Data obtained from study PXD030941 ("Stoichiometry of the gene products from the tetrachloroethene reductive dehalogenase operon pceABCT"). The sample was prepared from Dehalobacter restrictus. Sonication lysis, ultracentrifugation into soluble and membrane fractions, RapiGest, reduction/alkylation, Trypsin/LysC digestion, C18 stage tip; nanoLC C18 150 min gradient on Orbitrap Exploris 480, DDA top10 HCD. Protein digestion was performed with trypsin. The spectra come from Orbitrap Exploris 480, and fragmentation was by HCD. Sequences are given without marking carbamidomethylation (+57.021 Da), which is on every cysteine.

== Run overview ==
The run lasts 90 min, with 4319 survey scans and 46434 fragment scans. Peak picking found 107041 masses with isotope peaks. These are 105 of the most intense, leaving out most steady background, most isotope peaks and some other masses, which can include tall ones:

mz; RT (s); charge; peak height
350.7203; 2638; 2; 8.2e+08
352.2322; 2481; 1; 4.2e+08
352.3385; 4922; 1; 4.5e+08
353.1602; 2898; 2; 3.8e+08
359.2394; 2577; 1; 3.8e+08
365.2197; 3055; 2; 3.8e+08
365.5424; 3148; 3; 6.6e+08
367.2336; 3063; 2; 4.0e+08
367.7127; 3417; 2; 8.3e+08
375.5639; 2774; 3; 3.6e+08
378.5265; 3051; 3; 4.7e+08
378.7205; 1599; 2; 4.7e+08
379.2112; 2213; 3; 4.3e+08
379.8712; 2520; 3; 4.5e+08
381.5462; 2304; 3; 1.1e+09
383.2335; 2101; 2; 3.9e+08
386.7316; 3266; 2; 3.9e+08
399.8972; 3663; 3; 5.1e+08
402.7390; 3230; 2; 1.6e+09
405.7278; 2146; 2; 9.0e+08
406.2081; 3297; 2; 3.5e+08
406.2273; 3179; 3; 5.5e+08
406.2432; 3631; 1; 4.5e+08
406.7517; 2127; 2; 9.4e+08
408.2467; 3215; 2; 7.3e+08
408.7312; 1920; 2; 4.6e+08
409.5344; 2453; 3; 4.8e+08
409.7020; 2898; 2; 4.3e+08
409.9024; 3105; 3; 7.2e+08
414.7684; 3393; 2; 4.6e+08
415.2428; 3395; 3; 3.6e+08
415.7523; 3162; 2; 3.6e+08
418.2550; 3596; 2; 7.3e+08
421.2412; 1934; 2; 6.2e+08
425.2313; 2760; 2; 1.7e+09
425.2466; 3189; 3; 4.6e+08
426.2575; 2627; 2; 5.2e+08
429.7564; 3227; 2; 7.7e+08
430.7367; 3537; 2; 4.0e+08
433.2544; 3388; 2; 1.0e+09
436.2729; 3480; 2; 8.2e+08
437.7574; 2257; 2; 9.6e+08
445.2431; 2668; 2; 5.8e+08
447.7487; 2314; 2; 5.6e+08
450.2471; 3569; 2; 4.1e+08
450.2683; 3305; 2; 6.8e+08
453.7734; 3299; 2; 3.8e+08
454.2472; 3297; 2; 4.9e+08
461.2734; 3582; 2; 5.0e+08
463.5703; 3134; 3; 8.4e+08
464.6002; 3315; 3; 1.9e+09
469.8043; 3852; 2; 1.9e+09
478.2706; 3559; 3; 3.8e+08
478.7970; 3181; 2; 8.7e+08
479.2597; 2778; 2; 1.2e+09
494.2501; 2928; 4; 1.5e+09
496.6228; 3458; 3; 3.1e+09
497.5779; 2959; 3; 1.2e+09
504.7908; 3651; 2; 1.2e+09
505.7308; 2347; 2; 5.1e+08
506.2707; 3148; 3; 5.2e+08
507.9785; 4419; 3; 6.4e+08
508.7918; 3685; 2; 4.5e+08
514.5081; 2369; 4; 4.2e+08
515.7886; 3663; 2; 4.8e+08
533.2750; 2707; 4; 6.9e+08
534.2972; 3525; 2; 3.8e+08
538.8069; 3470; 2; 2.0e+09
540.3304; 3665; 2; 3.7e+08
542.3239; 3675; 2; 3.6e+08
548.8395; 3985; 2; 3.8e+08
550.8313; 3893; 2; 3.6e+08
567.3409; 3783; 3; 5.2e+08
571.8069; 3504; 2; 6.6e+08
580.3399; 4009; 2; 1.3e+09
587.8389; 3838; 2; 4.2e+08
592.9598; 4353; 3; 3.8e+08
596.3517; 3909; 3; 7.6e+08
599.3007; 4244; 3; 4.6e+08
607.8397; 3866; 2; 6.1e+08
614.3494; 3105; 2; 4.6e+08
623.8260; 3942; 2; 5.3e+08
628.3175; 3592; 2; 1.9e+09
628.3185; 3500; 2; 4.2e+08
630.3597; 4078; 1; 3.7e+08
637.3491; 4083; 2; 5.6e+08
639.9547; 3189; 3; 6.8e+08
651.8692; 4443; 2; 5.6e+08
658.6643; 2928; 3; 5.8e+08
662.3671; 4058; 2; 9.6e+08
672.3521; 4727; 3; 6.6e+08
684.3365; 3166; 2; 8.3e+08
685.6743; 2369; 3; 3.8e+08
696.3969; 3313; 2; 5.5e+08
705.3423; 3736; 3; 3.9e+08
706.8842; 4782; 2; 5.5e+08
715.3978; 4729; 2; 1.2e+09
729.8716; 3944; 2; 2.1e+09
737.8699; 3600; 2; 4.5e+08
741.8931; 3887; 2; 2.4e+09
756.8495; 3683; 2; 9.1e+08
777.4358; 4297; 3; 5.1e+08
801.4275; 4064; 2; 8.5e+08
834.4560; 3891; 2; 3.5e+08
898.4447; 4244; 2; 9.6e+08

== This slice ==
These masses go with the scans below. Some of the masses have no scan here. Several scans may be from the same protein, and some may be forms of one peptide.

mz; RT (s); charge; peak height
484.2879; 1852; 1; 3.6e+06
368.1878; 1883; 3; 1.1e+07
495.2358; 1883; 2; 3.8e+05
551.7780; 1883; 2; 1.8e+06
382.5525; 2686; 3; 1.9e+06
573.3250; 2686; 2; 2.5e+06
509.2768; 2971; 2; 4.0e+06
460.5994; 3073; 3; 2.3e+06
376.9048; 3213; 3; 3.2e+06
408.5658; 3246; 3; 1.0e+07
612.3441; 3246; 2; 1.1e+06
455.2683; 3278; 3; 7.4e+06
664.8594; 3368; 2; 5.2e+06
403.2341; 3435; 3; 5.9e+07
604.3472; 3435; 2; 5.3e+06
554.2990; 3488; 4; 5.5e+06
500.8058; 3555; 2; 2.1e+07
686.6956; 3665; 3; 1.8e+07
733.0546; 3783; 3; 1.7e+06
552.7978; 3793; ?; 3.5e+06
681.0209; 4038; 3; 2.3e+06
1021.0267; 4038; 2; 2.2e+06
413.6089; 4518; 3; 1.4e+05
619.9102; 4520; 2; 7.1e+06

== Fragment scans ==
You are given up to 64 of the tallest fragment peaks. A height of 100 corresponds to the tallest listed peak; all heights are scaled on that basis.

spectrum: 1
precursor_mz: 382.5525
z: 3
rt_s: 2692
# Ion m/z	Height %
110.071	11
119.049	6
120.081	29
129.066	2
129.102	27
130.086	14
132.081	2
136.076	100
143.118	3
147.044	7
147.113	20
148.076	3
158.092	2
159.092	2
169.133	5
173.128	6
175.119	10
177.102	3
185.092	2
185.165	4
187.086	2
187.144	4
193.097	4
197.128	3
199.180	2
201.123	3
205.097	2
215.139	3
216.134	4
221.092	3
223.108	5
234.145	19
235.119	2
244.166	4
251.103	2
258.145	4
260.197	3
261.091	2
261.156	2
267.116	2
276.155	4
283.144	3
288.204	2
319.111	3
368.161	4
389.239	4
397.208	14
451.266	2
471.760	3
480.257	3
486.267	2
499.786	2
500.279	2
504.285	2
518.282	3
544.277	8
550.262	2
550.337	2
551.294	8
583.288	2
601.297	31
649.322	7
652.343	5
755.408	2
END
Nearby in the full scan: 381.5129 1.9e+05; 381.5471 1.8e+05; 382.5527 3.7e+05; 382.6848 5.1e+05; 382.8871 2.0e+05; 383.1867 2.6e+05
Annotation:
* 129.102 = y1-18
* 130.086 = y1-17
* 147.113 = y1
* 258.145 = b5^2
* 276.155 = y2
* 389.239 = y3
Proposed sequence: KISGEELIEK (prob. 75%) or TINSIVELEK (prob. 5%)
Different peptides fit this precursor.
Source protein: Indole-3-glycerol phosphate synthase (trpC, A0A857DIX1), if the peptide is right

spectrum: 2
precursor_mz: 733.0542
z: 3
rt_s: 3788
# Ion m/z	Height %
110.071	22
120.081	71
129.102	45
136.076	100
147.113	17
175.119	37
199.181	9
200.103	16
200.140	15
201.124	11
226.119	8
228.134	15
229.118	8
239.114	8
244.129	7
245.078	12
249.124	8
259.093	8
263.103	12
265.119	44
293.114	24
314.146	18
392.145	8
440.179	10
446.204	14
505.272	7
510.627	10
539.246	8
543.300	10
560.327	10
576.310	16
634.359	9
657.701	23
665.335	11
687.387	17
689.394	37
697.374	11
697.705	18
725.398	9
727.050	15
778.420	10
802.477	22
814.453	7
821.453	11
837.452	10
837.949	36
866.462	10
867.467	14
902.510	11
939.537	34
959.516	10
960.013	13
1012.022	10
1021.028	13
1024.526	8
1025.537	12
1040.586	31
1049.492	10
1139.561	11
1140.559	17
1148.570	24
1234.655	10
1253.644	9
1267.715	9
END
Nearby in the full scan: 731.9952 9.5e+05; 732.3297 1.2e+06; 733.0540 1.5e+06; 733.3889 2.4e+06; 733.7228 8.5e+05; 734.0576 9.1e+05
Annotation:
* 120.081 = immonium F
* 175.119 = y1
* 226.119 = internal-PAG
* 228.134 = internal-AGV
* 440.179 = b4
* 539.246 = b5
* 543.300 = y5-17
* 560.327 = y5
* 657.701 = y19^3
* 687.387 = y14^2
* 727.050 = p-18^3
* 814.453 = y8-17
* 821.453 = y16-17^2
* 902.510 = y9
* 1012.022 = b20^2
* 1049.492 = b10
* 1148.570 = b11
Proposed sequence: [-17.0265]-QDVNVERPAGVFASALTAGRR (prob. 90%)
Source protein: Indole-3-glycerol phosphate synthase (trpC, A0A857DIX1)

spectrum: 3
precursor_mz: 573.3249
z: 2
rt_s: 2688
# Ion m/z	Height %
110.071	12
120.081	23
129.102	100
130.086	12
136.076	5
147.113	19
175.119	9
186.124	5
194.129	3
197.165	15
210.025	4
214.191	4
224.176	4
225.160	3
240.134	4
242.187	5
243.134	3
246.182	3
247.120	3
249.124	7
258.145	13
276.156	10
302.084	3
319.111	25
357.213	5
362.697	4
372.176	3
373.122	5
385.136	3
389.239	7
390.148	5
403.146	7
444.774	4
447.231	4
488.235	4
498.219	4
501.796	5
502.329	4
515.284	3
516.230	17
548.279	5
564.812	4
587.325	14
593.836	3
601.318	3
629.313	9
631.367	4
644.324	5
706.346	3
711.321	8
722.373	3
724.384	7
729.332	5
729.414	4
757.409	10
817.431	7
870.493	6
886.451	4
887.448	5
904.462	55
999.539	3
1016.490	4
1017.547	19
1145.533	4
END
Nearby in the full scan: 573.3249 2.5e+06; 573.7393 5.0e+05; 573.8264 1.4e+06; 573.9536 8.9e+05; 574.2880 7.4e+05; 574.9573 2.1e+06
Annotation:
* 129.102 = y1-18
* 130.086 = y1-17
* 147.113 = y1
* 214.191 = a2
* 224.176 = b2-18
* 225.160 = b2-17
* 242.187 = b2
* 258.145 = b5^2
* 276.156 = y2
* 372.176 = internal-EEL
* 389.239 = y3
* 403.146 = internal-SGEE
* 502.329 = y4
* 515.284 = b5
* 564.812 = p-17^2
* 631.367 = y5
* 644.324 = b6
* 729.414 = a7
* 757.409 = b7
* 817.431 = y7
* 870.493 = b8
* 886.451 = y8-18
* 904.462 = y8
* 999.539 = b9
* 1017.547 = y9
Proposed sequence: KISGEELIEK (prob. 99%)
Source protein: Indole-3-glycerol phosphate synthase (trpC, A0A857DIX1)

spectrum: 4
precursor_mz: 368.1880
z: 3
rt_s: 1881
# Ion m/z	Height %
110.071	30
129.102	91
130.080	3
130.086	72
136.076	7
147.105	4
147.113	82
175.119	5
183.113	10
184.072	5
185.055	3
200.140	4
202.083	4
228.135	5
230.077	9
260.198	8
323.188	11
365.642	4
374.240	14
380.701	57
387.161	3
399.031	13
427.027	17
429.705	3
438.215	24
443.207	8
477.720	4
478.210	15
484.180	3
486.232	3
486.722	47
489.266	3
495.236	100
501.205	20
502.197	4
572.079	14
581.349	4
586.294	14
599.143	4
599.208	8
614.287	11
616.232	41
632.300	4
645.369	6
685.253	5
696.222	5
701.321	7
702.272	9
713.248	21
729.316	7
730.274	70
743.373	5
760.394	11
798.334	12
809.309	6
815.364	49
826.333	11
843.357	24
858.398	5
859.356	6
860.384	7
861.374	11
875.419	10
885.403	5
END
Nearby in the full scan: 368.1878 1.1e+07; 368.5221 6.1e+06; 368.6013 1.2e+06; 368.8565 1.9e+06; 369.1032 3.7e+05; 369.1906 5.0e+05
Annotation:
* 129.102 = y1-18
* 130.086 = y1-17
* 147.113 = y1
* 200.140 = a2
* 202.083 = internal-ND-28
* 228.135 = b2
* 230.077 = internal-ND
* 260.198 = y2
* 323.188 = y5^2
* 374.240 = y3
* 380.701 = y6^2
* 387.161 = internal-DDR
* 429.705 = y7-17^2
* 438.215 = y7^2
* 486.232 = y8-18^2
* 486.722 = y8-17^2
* 489.266 = y4
* 495.236 = y8^2
* 501.205 = internal-NDDR
* 586.294 = a5
* 614.287 = b5
* 645.369 = y5
* 701.321 = a6
* 729.316 = b6
* 743.373 = y6-17
* 760.394 = y6
* 815.364 = a7
* 826.333 = b7-17
* 843.357 = b7
* 858.398 = y7-17
* 875.419 = y7
Proposed sequence: INDDRDNLK (prob. 99%)
Source protein: Indole-3-glycerol phosphate synthase (trpC, A0A857DIX1)

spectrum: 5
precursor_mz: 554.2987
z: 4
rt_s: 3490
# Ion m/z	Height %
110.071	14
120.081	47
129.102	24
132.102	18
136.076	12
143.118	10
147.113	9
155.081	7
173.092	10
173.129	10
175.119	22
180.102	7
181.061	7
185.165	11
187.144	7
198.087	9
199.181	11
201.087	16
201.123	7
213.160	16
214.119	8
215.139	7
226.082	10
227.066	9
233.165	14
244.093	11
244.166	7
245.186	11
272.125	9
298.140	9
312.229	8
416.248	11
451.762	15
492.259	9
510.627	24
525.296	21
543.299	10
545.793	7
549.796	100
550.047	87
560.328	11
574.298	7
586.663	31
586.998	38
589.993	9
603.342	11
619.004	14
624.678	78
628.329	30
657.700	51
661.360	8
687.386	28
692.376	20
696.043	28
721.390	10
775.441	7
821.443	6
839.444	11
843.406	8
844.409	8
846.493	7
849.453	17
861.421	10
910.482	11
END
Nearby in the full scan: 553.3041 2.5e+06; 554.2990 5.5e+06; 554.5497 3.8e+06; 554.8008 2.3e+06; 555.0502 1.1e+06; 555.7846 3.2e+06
Relative to scan 2, the neutral mass is about 17.02 Da heavier. Shared peaks include that scan's y1, y5, y14^2 and y19^3.
Annotation:
* 120.081 = immonium F
* 155.081 = internal-TA-18
* 173.092 = internal-TA
* 175.119 = y1
* 187.144 = internal-LT-28
* 214.119 = internal-VN
* 215.139 = internal-LT
* 226.082 = b2-18
* 227.066 = b2-17
* 244.093 = b2
* 416.248 = y8^2
* 451.762 = y9^2
* 510.627 = y15^3
* 525.296 = y10^2
* 543.299 = y5-17
* 549.796 = p-18^4
* 550.047 = p-17^4
* 560.328 = y5
* 574.298 = b11-18^2
* 586.663 = y17^3
* 586.998 = y17^3 iso1
* 603.342 = y12^2
* 624.678 = y18^3
* 657.700 = y19^3
* 687.386 = y14^2
* 696.043 = y20^3
* 821.443 = y16-17^2
Proposed sequence: QDVNVERPAGVFASALTAGRR (prob. 99%)
Source protein: Indole-3-glycerol phosphate synthase (trpC, A0A857DIX1)

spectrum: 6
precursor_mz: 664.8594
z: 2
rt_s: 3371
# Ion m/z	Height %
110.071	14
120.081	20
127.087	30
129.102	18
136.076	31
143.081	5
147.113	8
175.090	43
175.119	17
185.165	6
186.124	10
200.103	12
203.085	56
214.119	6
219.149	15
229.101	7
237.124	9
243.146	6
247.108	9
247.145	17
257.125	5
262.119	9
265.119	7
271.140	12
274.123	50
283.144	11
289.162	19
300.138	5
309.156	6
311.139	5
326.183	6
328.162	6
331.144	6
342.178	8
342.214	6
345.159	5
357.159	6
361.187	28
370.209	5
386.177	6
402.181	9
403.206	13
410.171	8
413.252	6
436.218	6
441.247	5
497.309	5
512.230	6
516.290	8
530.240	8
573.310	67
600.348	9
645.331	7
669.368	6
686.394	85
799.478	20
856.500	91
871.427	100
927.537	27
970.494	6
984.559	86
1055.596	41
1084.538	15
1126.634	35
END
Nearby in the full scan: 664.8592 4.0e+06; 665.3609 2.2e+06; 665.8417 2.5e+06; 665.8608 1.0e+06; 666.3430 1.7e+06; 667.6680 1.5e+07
Annotation:
* 143.081 = internal-AA
* 175.090 = a2
* 175.119 = y1
* 200.103 = internal-AAG
* 203.085 = b2
* 257.125 = internal-AGAG
* 271.140 = internal-AAGA
* 274.123 = b3
* 289.162 = y2
* 331.144 = internal-MAAG
* 342.178 = internal-INN
* 345.159 = b4
* 386.177 = y3-17
* 402.181 = b5
* 403.206 = y3
* 512.230 = b7-18
* 516.290 = y4
* 530.240 = b7
* 573.310 = y5
* 669.368 = y6-17
* 686.394 = y6
* 799.478 = y7
* 856.500 = y8
* 927.537 = y9
* 984.559 = y10
* 1055.596 = y11
* 1126.634 = y12
Proposed sequence: AMAAGAGIIGINNR (prob. 99%)
Source protein: Indole-3-glycerol phosphate synthase (trpC, A0A857DIX1)
Probable second peptide in the scan: VFNVPEQLDNR, 2+, precursor 665.84. Ions: b2 247.145, b3 361.187, y5 645.331, y7 871.427, y8 970.494, y9 1084.538

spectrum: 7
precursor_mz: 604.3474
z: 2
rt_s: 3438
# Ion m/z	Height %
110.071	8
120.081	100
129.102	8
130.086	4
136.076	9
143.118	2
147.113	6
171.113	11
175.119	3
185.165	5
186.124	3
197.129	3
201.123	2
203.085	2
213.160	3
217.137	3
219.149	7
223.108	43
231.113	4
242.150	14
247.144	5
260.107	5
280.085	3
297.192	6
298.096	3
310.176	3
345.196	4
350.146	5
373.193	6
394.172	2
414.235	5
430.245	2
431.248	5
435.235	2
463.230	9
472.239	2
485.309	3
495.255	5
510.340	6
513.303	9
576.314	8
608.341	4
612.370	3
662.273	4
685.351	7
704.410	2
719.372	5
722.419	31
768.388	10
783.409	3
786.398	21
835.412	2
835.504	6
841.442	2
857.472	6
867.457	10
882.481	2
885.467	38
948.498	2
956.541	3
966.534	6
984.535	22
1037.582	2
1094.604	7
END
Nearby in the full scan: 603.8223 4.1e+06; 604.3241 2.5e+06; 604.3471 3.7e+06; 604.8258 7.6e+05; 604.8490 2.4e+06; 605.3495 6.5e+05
Annotation:
* 110.071 = immonium H
* 129.102 = y1-18
* 130.086 = y1-17
* 143.118 = a2
* 147.113 = y1
* 171.113 = b2
* 242.150 = b3
* 260.107 = internal-GAM
* 345.196 = a4
* 350.146 = internal-PDH
* 373.193 = b4
* 463.230 = internal-IPDH
* 510.340 = y4
* 576.314 = internal-PDHLI
* 608.341 = y5-17
* 704.410 = y6-18
* 722.419 = y6
* 835.412 = b8
* 835.504 = y7
* 948.498 = b9
* 1037.582 = y9
* 1094.604 = y10
Proposed sequence: IGAMIPDHLIK (prob. 99%)
Source protein: Indole-3-glycerol phosphate synthase (trpC, A0A857DIX1)

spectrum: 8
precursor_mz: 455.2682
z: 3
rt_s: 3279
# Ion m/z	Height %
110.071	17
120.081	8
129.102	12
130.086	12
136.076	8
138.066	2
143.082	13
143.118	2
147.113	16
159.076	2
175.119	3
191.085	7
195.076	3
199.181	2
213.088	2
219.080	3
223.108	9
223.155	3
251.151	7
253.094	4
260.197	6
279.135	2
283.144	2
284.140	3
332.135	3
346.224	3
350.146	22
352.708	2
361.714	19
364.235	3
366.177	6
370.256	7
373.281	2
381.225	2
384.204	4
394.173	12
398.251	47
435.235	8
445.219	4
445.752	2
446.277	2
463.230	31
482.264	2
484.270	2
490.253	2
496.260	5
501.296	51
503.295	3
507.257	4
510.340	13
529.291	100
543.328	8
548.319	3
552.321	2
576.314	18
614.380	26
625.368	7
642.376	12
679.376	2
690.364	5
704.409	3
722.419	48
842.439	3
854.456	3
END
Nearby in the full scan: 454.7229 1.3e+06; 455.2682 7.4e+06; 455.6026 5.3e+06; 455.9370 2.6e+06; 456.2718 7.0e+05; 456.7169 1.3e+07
Compared with scan 7, the neutral mass is about 156.10 Da heavier. The peaks in common include scan 7's y1, y4 and y6. Moved by the same mass: scan 7's b3 to 398.251 (b4 here), b4 to 529.291 (b5 here).
Annotation:
* 110.071 = immonium H
* 129.102 = y1-18
* 130.086 = y1-17
* 147.113 = y1
* 213.088 = internal-PD
* 223.155 = internal-HL-28
* 251.151 = internal-HL
* 253.094 = internal-DH
* 260.197 = y2
* 350.146 = internal-PDH
* 352.708 = y6-18^2
* 361.714 = y6^2
* 364.235 = internal-HLI
* 366.177 = internal-DHL
* 370.256 = a4
* 373.281 = y3
* 381.225 = b4-17
* 398.251 = b4
* 463.230 = internal-IPDH
* 496.260 = b9^2
* 501.296 = a5
* 510.340 = y4
* 529.291 = b5
* 576.314 = internal-PDHLI
* 614.380 = a6
* 625.368 = y5
* 642.376 = b6
* 704.409 = y6-18
* 722.419 = y6
* 854.456 = b8
Proposed sequence: RIGAMIPDHLIK (prob. 99%)
Source protein: Indole-3-glycerol phosphate synthase (trpC, A0A857DIX1)

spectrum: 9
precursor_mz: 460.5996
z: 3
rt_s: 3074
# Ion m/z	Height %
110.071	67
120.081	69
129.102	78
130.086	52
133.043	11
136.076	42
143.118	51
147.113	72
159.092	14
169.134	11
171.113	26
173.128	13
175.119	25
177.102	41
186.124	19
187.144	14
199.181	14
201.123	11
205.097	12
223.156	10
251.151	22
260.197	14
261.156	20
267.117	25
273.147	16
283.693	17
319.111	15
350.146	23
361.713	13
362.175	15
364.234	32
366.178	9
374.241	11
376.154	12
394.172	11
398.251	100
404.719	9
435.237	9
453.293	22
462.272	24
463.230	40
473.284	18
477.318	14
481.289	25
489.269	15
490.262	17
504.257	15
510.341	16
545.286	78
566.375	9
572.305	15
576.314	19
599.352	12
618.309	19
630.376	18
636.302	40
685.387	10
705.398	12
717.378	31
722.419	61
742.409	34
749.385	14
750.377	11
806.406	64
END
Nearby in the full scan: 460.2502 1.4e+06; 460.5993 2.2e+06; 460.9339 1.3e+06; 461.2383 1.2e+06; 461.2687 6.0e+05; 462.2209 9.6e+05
Relative to scan 8, the neutral mass is about 15.99 Da heavier. Shared peaks include scan 8's b4, y1, y2, y4, y6 and y6^2. Moved by the same mass, divided by the ion's charge: that scan's b5 to 545.286, b9^2 to 504.257.
Annotation:
* 110.071 = immonium H
* 129.102 = y1-18
* 130.086 = y1-17
* 147.113 = y1
* 187.144 = y3^2
* 260.197 = y2
* 273.147 = b5^2
* 350.146 = internal-PDH
* 361.713 = y6^2
* 364.234 = internal-HLI
* 366.178 = internal-DHL
* 398.251 = b4
* 463.230 = internal-IPDH
* 481.289 = b5-64
* 504.257 = b9^2
* 510.341 = y4
* 545.286 = b5
* 576.314 = internal-PDHLI
* 705.398 = y6-17
* 722.419 = y6
Proposed sequence: RIGAM[+15.9949]IPDHLIK (prob. 99%)
Source protein: Indole-3-glycerol phosphate synthase (trpC, A0A857DIX1)
Probable second peptide in the scan: LGIM[+15.9949]DINK, 2+, precursor 460.25. Ions: b2 171.113, y2 261.156, y3 374.241, y4 489.269, y5 636.302, y6 749.385, y7 806.406

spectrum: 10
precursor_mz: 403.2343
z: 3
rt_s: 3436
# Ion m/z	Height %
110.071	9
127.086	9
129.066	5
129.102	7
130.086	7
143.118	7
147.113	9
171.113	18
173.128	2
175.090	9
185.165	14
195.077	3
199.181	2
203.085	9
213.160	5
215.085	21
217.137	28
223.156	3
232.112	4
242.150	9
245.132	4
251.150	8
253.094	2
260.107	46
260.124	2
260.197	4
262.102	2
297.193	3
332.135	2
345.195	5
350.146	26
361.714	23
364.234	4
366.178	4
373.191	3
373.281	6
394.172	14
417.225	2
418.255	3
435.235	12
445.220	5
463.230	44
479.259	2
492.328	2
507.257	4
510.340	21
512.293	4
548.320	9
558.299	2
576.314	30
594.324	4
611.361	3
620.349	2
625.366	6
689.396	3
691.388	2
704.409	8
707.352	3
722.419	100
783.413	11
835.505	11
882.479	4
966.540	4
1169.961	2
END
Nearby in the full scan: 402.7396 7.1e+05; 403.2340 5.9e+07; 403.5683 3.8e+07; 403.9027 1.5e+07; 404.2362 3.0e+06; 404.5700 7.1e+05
Same neutral mass as scan 7, in a different charge state and at about the same time. Shared peaks include that scan's b2, b3, b4, y1, y4, y6 and y7.
Annotation:
* 110.071 = immonium H
* 129.102 = y1-18
* 130.086 = y1-17
* 143.118 = a2
* 147.113 = y1
* 171.113 = b2
* 242.150 = b3
* 260.107 = internal-GAM
* 260.197 = y2
* 345.195 = a4
* 350.146 = internal-PDH
* 361.714 = y6^2
* 364.234 = internal-HLI
* 366.178 = internal-DHL
* 373.191 = b4
* 373.281 = y3
* 418.255 = y7^2
* 463.230 = internal-IPDH
* 479.259 = internal-DHLI
* 492.328 = y4-18
* 510.340 = y4
* 576.314 = internal-PDHLI
* 625.366 = y5
* 704.409 = y6-18
* 722.419 = y6
* 835.505 = y7
* 966.540 = y8
Proposed sequence: IGAMIPDHLIK (prob. 99%)
Source protein: Indole-3-glycerol phosphate synthase (trpC, A0A857DIX1)
Probable second peptide in the scan: IVIVGDVLHSR, 3+, precursor 403.24. Ions: b2 213.160, y4 512.293, y5 611.361, y7 783.413, y8 882.479

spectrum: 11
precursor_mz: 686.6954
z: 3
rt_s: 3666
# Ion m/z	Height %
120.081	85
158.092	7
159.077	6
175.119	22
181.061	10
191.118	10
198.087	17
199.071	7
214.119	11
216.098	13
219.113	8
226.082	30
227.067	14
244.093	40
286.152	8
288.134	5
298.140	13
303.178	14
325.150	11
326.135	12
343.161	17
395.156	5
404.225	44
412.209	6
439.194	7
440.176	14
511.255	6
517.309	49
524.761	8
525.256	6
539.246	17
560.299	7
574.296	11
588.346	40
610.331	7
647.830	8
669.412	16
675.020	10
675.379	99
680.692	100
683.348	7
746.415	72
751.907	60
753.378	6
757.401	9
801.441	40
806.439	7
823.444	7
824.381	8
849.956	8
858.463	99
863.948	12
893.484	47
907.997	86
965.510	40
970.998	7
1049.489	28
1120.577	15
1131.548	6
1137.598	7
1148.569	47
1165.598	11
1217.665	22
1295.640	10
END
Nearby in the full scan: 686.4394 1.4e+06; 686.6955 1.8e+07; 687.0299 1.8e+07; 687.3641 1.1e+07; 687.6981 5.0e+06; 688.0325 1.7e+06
Against scan 5, the neutral mass is about 156.10 Da lighter. Recurring here: scan 5's b2 and y1. Moved by the same mass: that scan's y5 to 404.225 (y4 here).
Annotation:
* 120.081 = immonium F
* 158.092 = y1-17
* 159.077 = internal-AS
* 175.119 = y1
* 191.118 = internal-FA-28
* 214.119 = internal-VN
* 216.098 = a2
* 219.113 = internal-FA
* 226.082 = b2-18
* 227.067 = b2-17
* 244.093 = b2
* 286.152 = y3-17
* 303.178 = y3
* 325.150 = b3-18
* 326.135 = b3-17
* 343.161 = b3
* 404.225 = y4
* 412.209 = b7-18^2
* 439.194 = b4-18
* 440.176 = b4-17
* 517.309 = y5
* 524.761 = b10-18^2
* 525.256 = b10-17^2
* 539.246 = b5-17
* 574.296 = b11-18^2
* 588.346 = y6
* 647.830 = b12-18^2
* 675.379 = y7
* 680.692 = p-18^3
* 683.348 = b13-18^2
* 746.415 = y8
* 751.907 = y15^2
* 801.441 = y16^2
* 849.956 = y17-17^2
* 858.463 = y17^2
* 893.484 = y9
* 907.997 = y18^2
* 965.510 = y19^2
* 1137.598 = a11
* 1148.569 = b11-17
* 1165.598 = b11
* 1217.665 = y13
* 1295.640 = b12-17
Proposed sequence: QDVNVERPAGVFASALTAGR (prob. 99%)
Source protein: Indole-3-glycerol phosphate synthase (trpC, A0A857DIX1)

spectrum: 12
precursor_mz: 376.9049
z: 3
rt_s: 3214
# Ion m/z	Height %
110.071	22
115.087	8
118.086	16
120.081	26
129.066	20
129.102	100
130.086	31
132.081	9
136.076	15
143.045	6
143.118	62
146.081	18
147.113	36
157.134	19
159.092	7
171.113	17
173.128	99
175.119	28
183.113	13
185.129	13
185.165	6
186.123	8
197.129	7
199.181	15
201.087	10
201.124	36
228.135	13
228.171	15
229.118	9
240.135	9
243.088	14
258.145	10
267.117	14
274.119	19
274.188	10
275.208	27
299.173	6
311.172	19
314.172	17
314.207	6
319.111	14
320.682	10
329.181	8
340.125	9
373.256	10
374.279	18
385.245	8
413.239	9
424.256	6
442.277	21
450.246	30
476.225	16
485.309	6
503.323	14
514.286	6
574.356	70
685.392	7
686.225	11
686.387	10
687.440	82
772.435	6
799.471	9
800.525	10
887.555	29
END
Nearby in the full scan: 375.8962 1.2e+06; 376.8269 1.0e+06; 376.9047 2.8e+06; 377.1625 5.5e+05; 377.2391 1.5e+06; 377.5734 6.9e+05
Annotation:
* 129.066 = b2
* 129.102 = y1-18
* 130.086 = y1-17
* 147.113 = y1
* 240.135 = internal-GIS-18
* 258.145 = internal-GIS
* 275.208 = y2
* 311.172 = b4-18
* 314.172 = internal-IAE
* 314.207 = internal-ISI
* 329.181 = b4
* 374.279 = y3
* 385.245 = internal-SIIA
* 413.239 = internal-IAEV
* 424.256 = b5-18
* 485.309 = y4-18
* 503.323 = y4
* 574.356 = y5
* 687.440 = y6
* 800.525 = y7
* 887.555 = y8
Proposed sequence: AGISIIAEVKK (prob. 99%)
Source protein: Indole-3-glycerol phosphate synthase (trpC, A0A857DIX1)

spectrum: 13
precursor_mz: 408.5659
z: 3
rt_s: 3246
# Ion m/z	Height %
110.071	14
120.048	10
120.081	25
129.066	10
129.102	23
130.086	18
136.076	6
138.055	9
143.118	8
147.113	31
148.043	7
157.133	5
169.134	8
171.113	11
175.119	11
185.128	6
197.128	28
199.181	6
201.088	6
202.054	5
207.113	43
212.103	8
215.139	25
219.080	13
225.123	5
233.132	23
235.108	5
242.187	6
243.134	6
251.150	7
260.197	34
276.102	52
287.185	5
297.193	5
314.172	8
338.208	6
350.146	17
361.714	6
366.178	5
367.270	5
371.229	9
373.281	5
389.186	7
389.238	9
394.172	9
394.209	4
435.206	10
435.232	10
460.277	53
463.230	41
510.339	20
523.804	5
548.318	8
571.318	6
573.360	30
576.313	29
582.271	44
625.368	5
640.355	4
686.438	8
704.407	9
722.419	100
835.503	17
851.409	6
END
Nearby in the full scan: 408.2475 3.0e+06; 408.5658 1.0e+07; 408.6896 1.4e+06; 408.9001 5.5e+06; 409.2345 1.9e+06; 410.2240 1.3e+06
Against scan 10, the neutral mass is about 15.99 Da heavier. Recurring here: that scan's y1, y2, y3, y4, y5, y6, y6^2 and y7. Shifted by that mass: that scan's b4 to 389.186.
Annotation:
* 110.071 = immonium H
* 129.102 = y1-18
* 130.086 = y1-17
* 143.118 = a2
* 147.113 = y1
* 171.113 = b2
* 242.187 = y2-18
* 260.197 = y2
* 276.102 = internal-GAM[+15.9949]
* 350.146 = internal-PDH
* 361.714 = y6^2
* 366.178 = internal-DHL
* 373.281 = y3
* 389.186 = b4
* 463.230 = internal-IPDH
* 510.339 = y4
* 576.313 = internal-PDHLI
* 625.368 = y5
* 704.407 = y6-18
* 722.419 = y6
* 835.503 = y7
* 851.409 = b8
Proposed sequence: IGAM[+15.9949]IPDHLIK (prob. 99%)
Source protein: Indole-3-glycerol phosphate synthase (trpC, A0A857DIX1)

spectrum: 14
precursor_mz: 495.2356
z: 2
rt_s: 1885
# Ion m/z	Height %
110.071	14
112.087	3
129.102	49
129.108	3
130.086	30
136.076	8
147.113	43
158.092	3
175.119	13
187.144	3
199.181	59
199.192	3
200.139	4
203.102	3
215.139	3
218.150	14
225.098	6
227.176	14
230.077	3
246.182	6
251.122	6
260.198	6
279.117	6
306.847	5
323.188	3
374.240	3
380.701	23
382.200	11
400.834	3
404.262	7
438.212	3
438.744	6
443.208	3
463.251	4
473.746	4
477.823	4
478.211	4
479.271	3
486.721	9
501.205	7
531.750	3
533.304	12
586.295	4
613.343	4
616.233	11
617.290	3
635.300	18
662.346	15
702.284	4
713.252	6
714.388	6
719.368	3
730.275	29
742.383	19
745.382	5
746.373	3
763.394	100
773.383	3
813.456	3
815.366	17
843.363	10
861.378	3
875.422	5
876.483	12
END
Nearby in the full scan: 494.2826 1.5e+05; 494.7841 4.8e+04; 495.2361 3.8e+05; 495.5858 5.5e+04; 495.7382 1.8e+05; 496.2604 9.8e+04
Relative to scan 4, the neutral mass is about 113.09 Da lighter. The two peak together, so the shorter may have broken off the longer in the ion source. Recurring here: scan 4's y1, y2, y3, y5^2, y6^2, y7 and y7^2. Shifted by that mass: that scan's b5 to 501.205 (b4 here), b6 to 616.233 (b5 here), b7 to 730.275 (b6 here).
Annotation:
* 112.087 = immonium R-17
* 129.102 = y1-18
* 130.086 = y1-17
* 147.113 = y1
* 230.077 = b2
* 260.198 = y2
* 323.188 = y5^2
* 374.240 = y3
* 380.701 = y6^2
* 438.212 = y7^2
* 486.721 = p-17^2
* 501.205 = b4
* 616.233 = b5
* 702.284 = a6
* 713.252 = b6-17
* 730.275 = b6
* 742.383 = y6-18
* 815.366 = a7
* 843.363 = b7
* 875.422 = y7
Proposed sequence: NDDRDNLK (prob. 99%)
Source protein: Indole-3-glycerol phosphate synthase (trpC, A0A857DIX1)

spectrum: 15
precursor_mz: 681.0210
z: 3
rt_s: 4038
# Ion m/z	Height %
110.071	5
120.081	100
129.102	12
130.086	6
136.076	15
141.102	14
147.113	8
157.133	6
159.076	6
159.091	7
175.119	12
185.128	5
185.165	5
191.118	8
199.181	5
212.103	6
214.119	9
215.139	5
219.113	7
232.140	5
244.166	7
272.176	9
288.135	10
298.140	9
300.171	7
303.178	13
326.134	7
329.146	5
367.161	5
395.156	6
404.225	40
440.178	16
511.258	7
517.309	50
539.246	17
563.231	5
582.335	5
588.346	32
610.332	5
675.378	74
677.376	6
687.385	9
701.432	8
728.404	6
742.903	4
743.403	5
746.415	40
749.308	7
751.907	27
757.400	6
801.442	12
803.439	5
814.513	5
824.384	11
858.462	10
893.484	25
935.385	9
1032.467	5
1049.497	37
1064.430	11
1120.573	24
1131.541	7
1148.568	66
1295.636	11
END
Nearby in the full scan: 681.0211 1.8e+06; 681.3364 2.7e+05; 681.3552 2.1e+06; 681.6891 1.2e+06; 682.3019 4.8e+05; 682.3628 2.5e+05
Compared with scan 11, the neutral mass is about 17.02 Da lighter. Recurring here: that scan's y5, y6, y7, y8, y9, y15^2, y16^2 and y17^2. Moved by the same mass: that scan's b3 to 326.134, b11 to 1148.568.
Annotation:
* 120.081 = immonium F
* 157.133 = internal-AL-28
* 159.076 = internal-AS
* 175.119 = y1
* 185.128 = internal-AL
* 191.118 = internal-FA-28
* 214.119 = internal-VN
* 215.139 = internal-LT
* 219.113 = internal-FA
* 232.140 = y2
* 298.140 = a3
* 303.178 = y3
* 326.134 = b3
* 329.146 = internal-DVN
* 404.225 = y4
* 440.178 = b4
* 517.309 = y5
* 539.246 = b5
* 588.346 = y6
* 675.378 = y7
* 687.385 = y14^2
* 728.404 = y8-18
* 742.903 = y15-18^2
* 743.403 = y15-18^2 iso1
* 746.415 = y8
* 751.907 = y15^2
* 801.442 = y16^2
* 824.384 = b7
* 858.462 = y17^2
* 893.484 = y9
* 1032.467 = b10-17
* 1049.497 = b10
* 1120.573 = a11
* 1131.541 = b11-17
* 1148.568 = b11
* 1295.636 = b12
Proposed sequence: [-17.0265]-QDVNVERPAGVFASALTAGR (prob. 99%)
Source protein: Indole-3-glycerol phosphate synthase (trpC, A0A857DIX1)

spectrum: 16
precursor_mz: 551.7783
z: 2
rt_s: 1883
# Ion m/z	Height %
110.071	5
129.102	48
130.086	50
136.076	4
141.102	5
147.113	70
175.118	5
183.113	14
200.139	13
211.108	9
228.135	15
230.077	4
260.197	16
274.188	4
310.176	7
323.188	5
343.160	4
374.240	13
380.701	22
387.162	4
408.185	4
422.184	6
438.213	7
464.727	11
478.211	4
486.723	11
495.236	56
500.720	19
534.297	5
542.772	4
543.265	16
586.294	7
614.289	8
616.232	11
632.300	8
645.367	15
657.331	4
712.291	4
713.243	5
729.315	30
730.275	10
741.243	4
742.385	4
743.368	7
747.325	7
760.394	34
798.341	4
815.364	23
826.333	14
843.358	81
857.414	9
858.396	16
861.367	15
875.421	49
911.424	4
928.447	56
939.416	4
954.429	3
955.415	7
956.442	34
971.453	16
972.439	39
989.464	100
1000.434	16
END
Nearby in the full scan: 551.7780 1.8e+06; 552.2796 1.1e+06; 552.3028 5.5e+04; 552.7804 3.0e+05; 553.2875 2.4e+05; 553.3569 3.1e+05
The same neutral mass as scan 4, in a different charge state and at about the same time. Shared peaks include that scan's y3, y5, y5^2, y6, y6^2, y7, y7^2 and y8^2.
Annotation:
* 129.102 = y1-18
* 130.086 = y1-17
* 147.113 = y1
* 200.139 = a2
* 211.108 = b2-17
* 228.135 = b2
* 230.077 = internal-ND
* 260.197 = y2
* 323.188 = y5^2
* 343.160 = b3
* 374.240 = y3
* 380.701 = y6^2
* 387.162 = internal-DDR
* 422.184 = b7^2
* 438.213 = y7^2
* 486.723 = y8-17^2
* 495.236 = y8^2
* 542.772 = p-18^2
* 543.265 = p-17^2
* 586.294 = a5
* 614.289 = b5
* 645.367 = y5
* 712.291 = b6-17
* 729.315 = b6
* 742.385 = y6-18
* 743.368 = y6-17
* 760.394 = y6
* 815.364 = a7
* 826.333 = b7-17
* 843.358 = b7
* 857.414 = y7-18
* 858.396 = y7-17
* 875.421 = y7
* 928.447 = a8
* 939.416 = b8-17
* 956.442 = b8
* 971.453 = y8-18
* 972.439 = y8-17
* 989.464 = y8
Proposed sequence: INDDRDNLK (prob. 99%)
Source protein: Indole-3-glycerol phosphate synthase (trpC, A0A857DIX1)

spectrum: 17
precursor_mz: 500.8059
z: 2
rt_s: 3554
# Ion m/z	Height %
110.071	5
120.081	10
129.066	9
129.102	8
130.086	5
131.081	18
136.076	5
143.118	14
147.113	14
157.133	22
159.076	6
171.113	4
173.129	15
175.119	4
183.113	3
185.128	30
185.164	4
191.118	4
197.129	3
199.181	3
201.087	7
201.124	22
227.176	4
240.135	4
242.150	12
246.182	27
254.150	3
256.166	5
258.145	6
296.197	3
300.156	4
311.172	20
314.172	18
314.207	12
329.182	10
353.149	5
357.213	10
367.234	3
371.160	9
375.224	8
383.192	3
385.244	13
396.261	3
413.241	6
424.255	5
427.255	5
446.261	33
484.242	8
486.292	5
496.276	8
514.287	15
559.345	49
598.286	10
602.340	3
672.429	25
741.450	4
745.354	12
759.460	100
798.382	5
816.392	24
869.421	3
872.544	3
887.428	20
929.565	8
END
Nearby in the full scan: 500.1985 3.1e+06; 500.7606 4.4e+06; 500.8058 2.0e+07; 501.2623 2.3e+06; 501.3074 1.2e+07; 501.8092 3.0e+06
Against scan 12, this peptide measures about 128.10 Da lighter. The peaks in common include that scan's b2, b4 and y1. Moved by the same mass: scan 12's y3 to 246.182 (y2 here), y4 to 375.224 (y3 here), y5 to 446.261 (y4 here), y6 to 559.345 (y5 here), y7 to 672.429 (y6 here).
Annotation:
* 129.066 = b2
* 129.102 = y1-18
* 130.086 = y1-17
* 143.118 = internal-GI-28
* 147.113 = y1
* 157.133 = internal-IA-28
* 171.113 = internal-GI
* 173.129 = internal-IS-28
* 183.113 = internal-IS-18
* 185.128 = internal-IA
* 199.181 = internal-II-28
* 201.087 = internal-AE
* 201.124 = internal-IS
* 227.176 = internal-II
* 240.135 = internal-GIS-18
* 242.150 = b3
* 246.182 = y2
* 258.145 = internal-GIS
* 296.197 = internal-ISI-18
* 300.156 = internal-AEV
* 311.172 = b4-18
* 314.172 = internal-IAE
* 314.207 = internal-ISI
* 329.182 = b4
* 357.213 = y3-18
* 375.224 = y3
* 385.244 = internal-SIIA
* 413.241 = internal-IAEV
* 424.255 = b5-18
* 427.255 = internal-IIAE
* 446.261 = y4
* 559.345 = y5
* 672.429 = y6
* 741.450 = y7-18
* 759.460 = y7
* 872.544 = y8
* 929.565 = y9
Proposed sequence: AGISIIAEVK (prob. 99%)
Source protein: Indole-3-glycerol phosphate synthase (trpC, A0A857DIX1)

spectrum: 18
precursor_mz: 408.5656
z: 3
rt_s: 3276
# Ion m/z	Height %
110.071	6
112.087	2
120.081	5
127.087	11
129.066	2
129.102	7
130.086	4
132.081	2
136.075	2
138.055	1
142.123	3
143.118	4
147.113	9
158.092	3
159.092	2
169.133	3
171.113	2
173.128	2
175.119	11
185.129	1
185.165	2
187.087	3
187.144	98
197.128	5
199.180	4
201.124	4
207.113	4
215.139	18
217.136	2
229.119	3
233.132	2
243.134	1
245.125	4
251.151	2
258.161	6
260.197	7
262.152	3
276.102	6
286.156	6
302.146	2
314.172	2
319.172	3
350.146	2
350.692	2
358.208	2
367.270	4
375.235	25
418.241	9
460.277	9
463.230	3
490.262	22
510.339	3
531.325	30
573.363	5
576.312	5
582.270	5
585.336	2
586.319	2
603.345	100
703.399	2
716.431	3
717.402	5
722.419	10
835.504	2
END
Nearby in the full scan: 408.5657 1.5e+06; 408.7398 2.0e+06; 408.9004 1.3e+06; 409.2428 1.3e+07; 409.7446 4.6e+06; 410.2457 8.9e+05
Same precursor as scan 13 and at about the same time. Recurring here: that scan's b2, y1, y2, y4, y6 and y7.
Annotation:
* 110.071 = immonium H
* 129.102 = y1-18
* 130.086 = y1-17
* 143.118 = a2
* 147.113 = y1
* 171.113 = b2
* 187.144 = y3^2
* 260.197 = y2
* 276.102 = internal-GAM[+15.9949]
* 350.146 = internal-PDH
* 463.230 = internal-IPDH
* 510.339 = y4
* 576.312 = internal-PDHLI
* 722.419 = y6
* 835.504 = y7
Proposed sequence: IGAM[+15.9949]IPDHLIK (prob. 99%)
Source protein: Indole-3-glycerol phosphate synthase (trpC, A0A857DIX1)
Probable second peptide in the scan: VWLVSGR, 2+, precursor 408.74. Ions: y1 175.119, b2 286.156, y3 319.172, y4 418.241, y5 531.325, b5 585.336, y6 717.402

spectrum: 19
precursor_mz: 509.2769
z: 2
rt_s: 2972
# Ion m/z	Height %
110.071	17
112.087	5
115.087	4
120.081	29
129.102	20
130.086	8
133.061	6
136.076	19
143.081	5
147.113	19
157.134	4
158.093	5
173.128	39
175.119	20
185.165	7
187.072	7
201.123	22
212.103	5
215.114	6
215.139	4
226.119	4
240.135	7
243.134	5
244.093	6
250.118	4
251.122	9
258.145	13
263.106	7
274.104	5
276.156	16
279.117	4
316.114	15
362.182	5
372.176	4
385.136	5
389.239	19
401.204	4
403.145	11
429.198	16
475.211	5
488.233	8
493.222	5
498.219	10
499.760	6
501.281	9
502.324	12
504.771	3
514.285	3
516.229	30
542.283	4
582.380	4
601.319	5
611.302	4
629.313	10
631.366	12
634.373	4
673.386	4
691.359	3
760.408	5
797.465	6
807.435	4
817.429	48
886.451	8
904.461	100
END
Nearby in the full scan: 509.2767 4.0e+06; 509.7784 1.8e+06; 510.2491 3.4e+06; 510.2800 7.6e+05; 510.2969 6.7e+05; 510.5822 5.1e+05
Against scan 3, this peptide measures about 128.10 Da lighter. Shared peaks include scan 3's y1, y2, y3, y4, y5, y7 and y8. Shifted by that mass: that scan's b6 to 516.229 (b5 here), b7 to 629.313 (b6 here).
Annotation:
* 129.102 = y1-18
* 130.086 = y1-17
* 147.113 = y1
* 173.128 = a2
* 187.072 = internal-GE
* 201.123 = b2
* 215.139 = internal-EL-28
* 240.135 = b3-18
* 243.134 = internal-EL
* 258.145 = b3
* 274.104 = internal-SGE
* 276.156 = y2
* 316.114 = internal-GEE
* 372.176 = internal-EEL
* 389.239 = y3
* 403.145 = internal-SGEE
* 429.198 = internal-GEEL
* 488.233 = a5
* 498.219 = b5-18
* 502.324 = y4
* 516.229 = b5
* 601.319 = a6
* 611.302 = b6-18
* 629.313 = b6
* 631.366 = y5
* 760.408 = y6
* 817.429 = y7
* 886.451 = y8-18
* 904.461 = y8
Proposed sequence: ISGEELIEK (prob. 99%)
Source protein: Indole-3-glycerol phosphate synthase (trpC, A0A857DIX1)

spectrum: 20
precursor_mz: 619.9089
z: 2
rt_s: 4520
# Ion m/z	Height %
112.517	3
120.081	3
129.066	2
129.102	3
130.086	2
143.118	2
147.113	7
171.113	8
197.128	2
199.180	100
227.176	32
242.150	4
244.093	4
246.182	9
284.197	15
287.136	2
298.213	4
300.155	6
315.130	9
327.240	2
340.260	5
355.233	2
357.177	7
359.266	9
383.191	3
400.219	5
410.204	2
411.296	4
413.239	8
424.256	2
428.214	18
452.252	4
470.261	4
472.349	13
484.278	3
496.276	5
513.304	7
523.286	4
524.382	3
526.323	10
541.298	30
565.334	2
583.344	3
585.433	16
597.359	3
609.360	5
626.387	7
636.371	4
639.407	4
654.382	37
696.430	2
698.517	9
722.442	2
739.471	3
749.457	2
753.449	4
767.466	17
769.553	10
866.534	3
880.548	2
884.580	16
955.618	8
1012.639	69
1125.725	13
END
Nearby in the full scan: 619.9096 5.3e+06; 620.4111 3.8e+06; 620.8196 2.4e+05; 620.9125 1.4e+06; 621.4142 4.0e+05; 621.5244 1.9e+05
Annotation:
* 129.066 = internal-GA
* 129.102 = y1-18
* 130.086 = y1-17
* 143.118 = internal-LG-28
* 147.113 = y1
* 171.113 = internal-LG
* 199.180 = a2
* 227.176 = b2
* 242.150 = internal-LGA
* 244.093 = internal-GAD
* 246.182 = y2
* 284.197 = b3
* 298.213 = internal-AIL
* 300.155 = internal-DAI
* 315.130 = internal-GADA
* 327.240 = a4
* 340.260 = internal-ILL
* 355.233 = b4
* 357.177 = internal-LGAD
* 359.266 = y3
* 411.296 = internal-AILL
* 413.239 = internal-DAIL
* 452.252 = b5-18
* 470.261 = b5
* 472.349 = y4
* 513.304 = a6
* 523.286 = b6-18
* 541.298 = b6
* 585.433 = y5
* 626.387 = a7
* 636.371 = b7-18
* 654.382 = b7
* 698.517 = y6
* 739.471 = a8
* 749.457 = b8-18
* 767.466 = b8
* 769.553 = y7
* 880.548 = b9
* 884.580 = y8
* 955.618 = y9
* 1012.639 = y10
* 1125.725 = y11
Proposed sequence: ILGADAILLIVK (prob. 99%)
Source protein: Indole-3-glycerol phosphate synthase (trpC, A0A857DIX1)

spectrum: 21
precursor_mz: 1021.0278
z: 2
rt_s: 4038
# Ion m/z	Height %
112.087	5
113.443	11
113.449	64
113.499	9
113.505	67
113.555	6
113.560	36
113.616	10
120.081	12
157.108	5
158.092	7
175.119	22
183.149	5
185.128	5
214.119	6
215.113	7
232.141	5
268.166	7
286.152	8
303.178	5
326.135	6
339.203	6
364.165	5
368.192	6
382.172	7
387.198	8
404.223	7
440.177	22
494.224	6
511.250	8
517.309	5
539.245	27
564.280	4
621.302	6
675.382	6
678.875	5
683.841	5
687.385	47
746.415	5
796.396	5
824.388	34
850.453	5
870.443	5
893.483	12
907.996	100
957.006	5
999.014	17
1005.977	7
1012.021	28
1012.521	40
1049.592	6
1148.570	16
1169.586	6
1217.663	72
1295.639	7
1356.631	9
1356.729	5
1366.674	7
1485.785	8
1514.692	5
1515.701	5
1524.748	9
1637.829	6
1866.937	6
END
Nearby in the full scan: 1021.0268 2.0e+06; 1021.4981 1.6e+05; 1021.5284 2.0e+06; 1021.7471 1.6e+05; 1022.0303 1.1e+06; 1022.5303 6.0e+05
The same neutral mass as scan 15, at another charge and at about the same time. The peaks in common include that scan's y2, y3, y4, y5, y7, y8, y9 and y14^2.
Annotation:
* 112.087 = immonium R-17
* 120.081 = immonium F
* 157.108 = y1-18
* 158.092 = y1-17
* 175.119 = y1
* 185.128 = internal-AL
* 214.119 = internal-VN
* 215.113 = y2-17
* 232.141 = y2
* 286.152 = y3-17
* 303.178 = y3
* 326.135 = b3
* 387.198 = y4-17
* 404.223 = y4
* 440.177 = b4
* 511.250 = a5
* 517.309 = y5
* 539.245 = b5
* 675.382 = y7
* 678.875 = y14-17^2
* 683.841 = b13^2
* 687.385 = y14^2
* 746.415 = y8
* 796.396 = a7
* 824.388 = b7
* 893.483 = y9
* 907.996 = y18^2
* 957.006 = y19-17^2
* 1012.021 = p-18^2
* 1012.521 = p-17^2
* 1148.570 = b11
* 1217.663 = y13
* 1295.639 = b12
* 1356.729 = y14-17
* 1366.674 = b13
* 1485.785 = y15-17
* 1524.748 = b15
* 1637.829 = b16
* 1866.937 = b19
Proposed sequence: [-17.0265]-QDVNVERPAGVFASALTAGR (prob. 99%)
Source protein: Indole-3-glycerol phosphate synthase (trpC, A0A857DIX1)

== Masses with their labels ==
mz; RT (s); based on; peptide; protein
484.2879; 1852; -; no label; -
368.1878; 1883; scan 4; INDDRDNLK; trpC
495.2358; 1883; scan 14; NDDRDNLK; trpC
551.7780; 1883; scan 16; INDDRDNLK; trpC
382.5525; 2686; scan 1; KISGEELIEK (uncertain); trpC, if the peptide is right
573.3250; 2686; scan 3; KISGEELIEK; trpC
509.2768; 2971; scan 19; ISGEELIEK; trpC
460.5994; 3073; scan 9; RIGAM[+15.9949]IPDHLIK; trpC
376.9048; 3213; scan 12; AGISIIAEVKK; trpC
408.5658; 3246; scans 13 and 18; IGAM[+15.9949]IPDHLIK; trpC
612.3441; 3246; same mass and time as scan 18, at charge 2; IGAM[+15.9949]IPDHLIK; trpC
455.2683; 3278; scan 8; RIGAMIPDHLIK; trpC
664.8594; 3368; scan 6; AMAAGAGIIGINNR; trpC
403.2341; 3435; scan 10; IGAMIPDHLIK; trpC
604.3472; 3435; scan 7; IGAMIPDHLIK; trpC
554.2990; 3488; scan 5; QDVNVERPAGVFASALTAGRR; trpC
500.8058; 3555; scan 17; AGISIIAEVK; trpC
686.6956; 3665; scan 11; QDVNVERPAGVFASALTAGR; trpC
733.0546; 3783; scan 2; [-17.0265]-QDVNVERPAGVFASALTAGRR; trpC
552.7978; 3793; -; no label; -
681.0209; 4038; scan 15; [-17.0265]-QDVNVERPAGVFASALTAGR; trpC
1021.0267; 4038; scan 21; [-17.0265]-QDVNVERPAGVFASALTAGR; trpC
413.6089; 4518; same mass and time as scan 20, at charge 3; ILGADAILLIVK; trpC
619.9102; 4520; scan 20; ILGADAILLIVK; trpC

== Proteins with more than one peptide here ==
- Scans 2, 3, 4, 5, 6, 7, 8, 9, 10, 11, 12, 13, 14, 15, 16, 17, 18, 19, 20 and 21: 12 peptides of Indole-3-glycerol phosphate synthase (trpC, A0A857DIX1). These scans cover residues 20-29, 36-65, 70-80, 153-164, 198-211 and 225-236 of its 285 residues. Scan 1 may belong here too.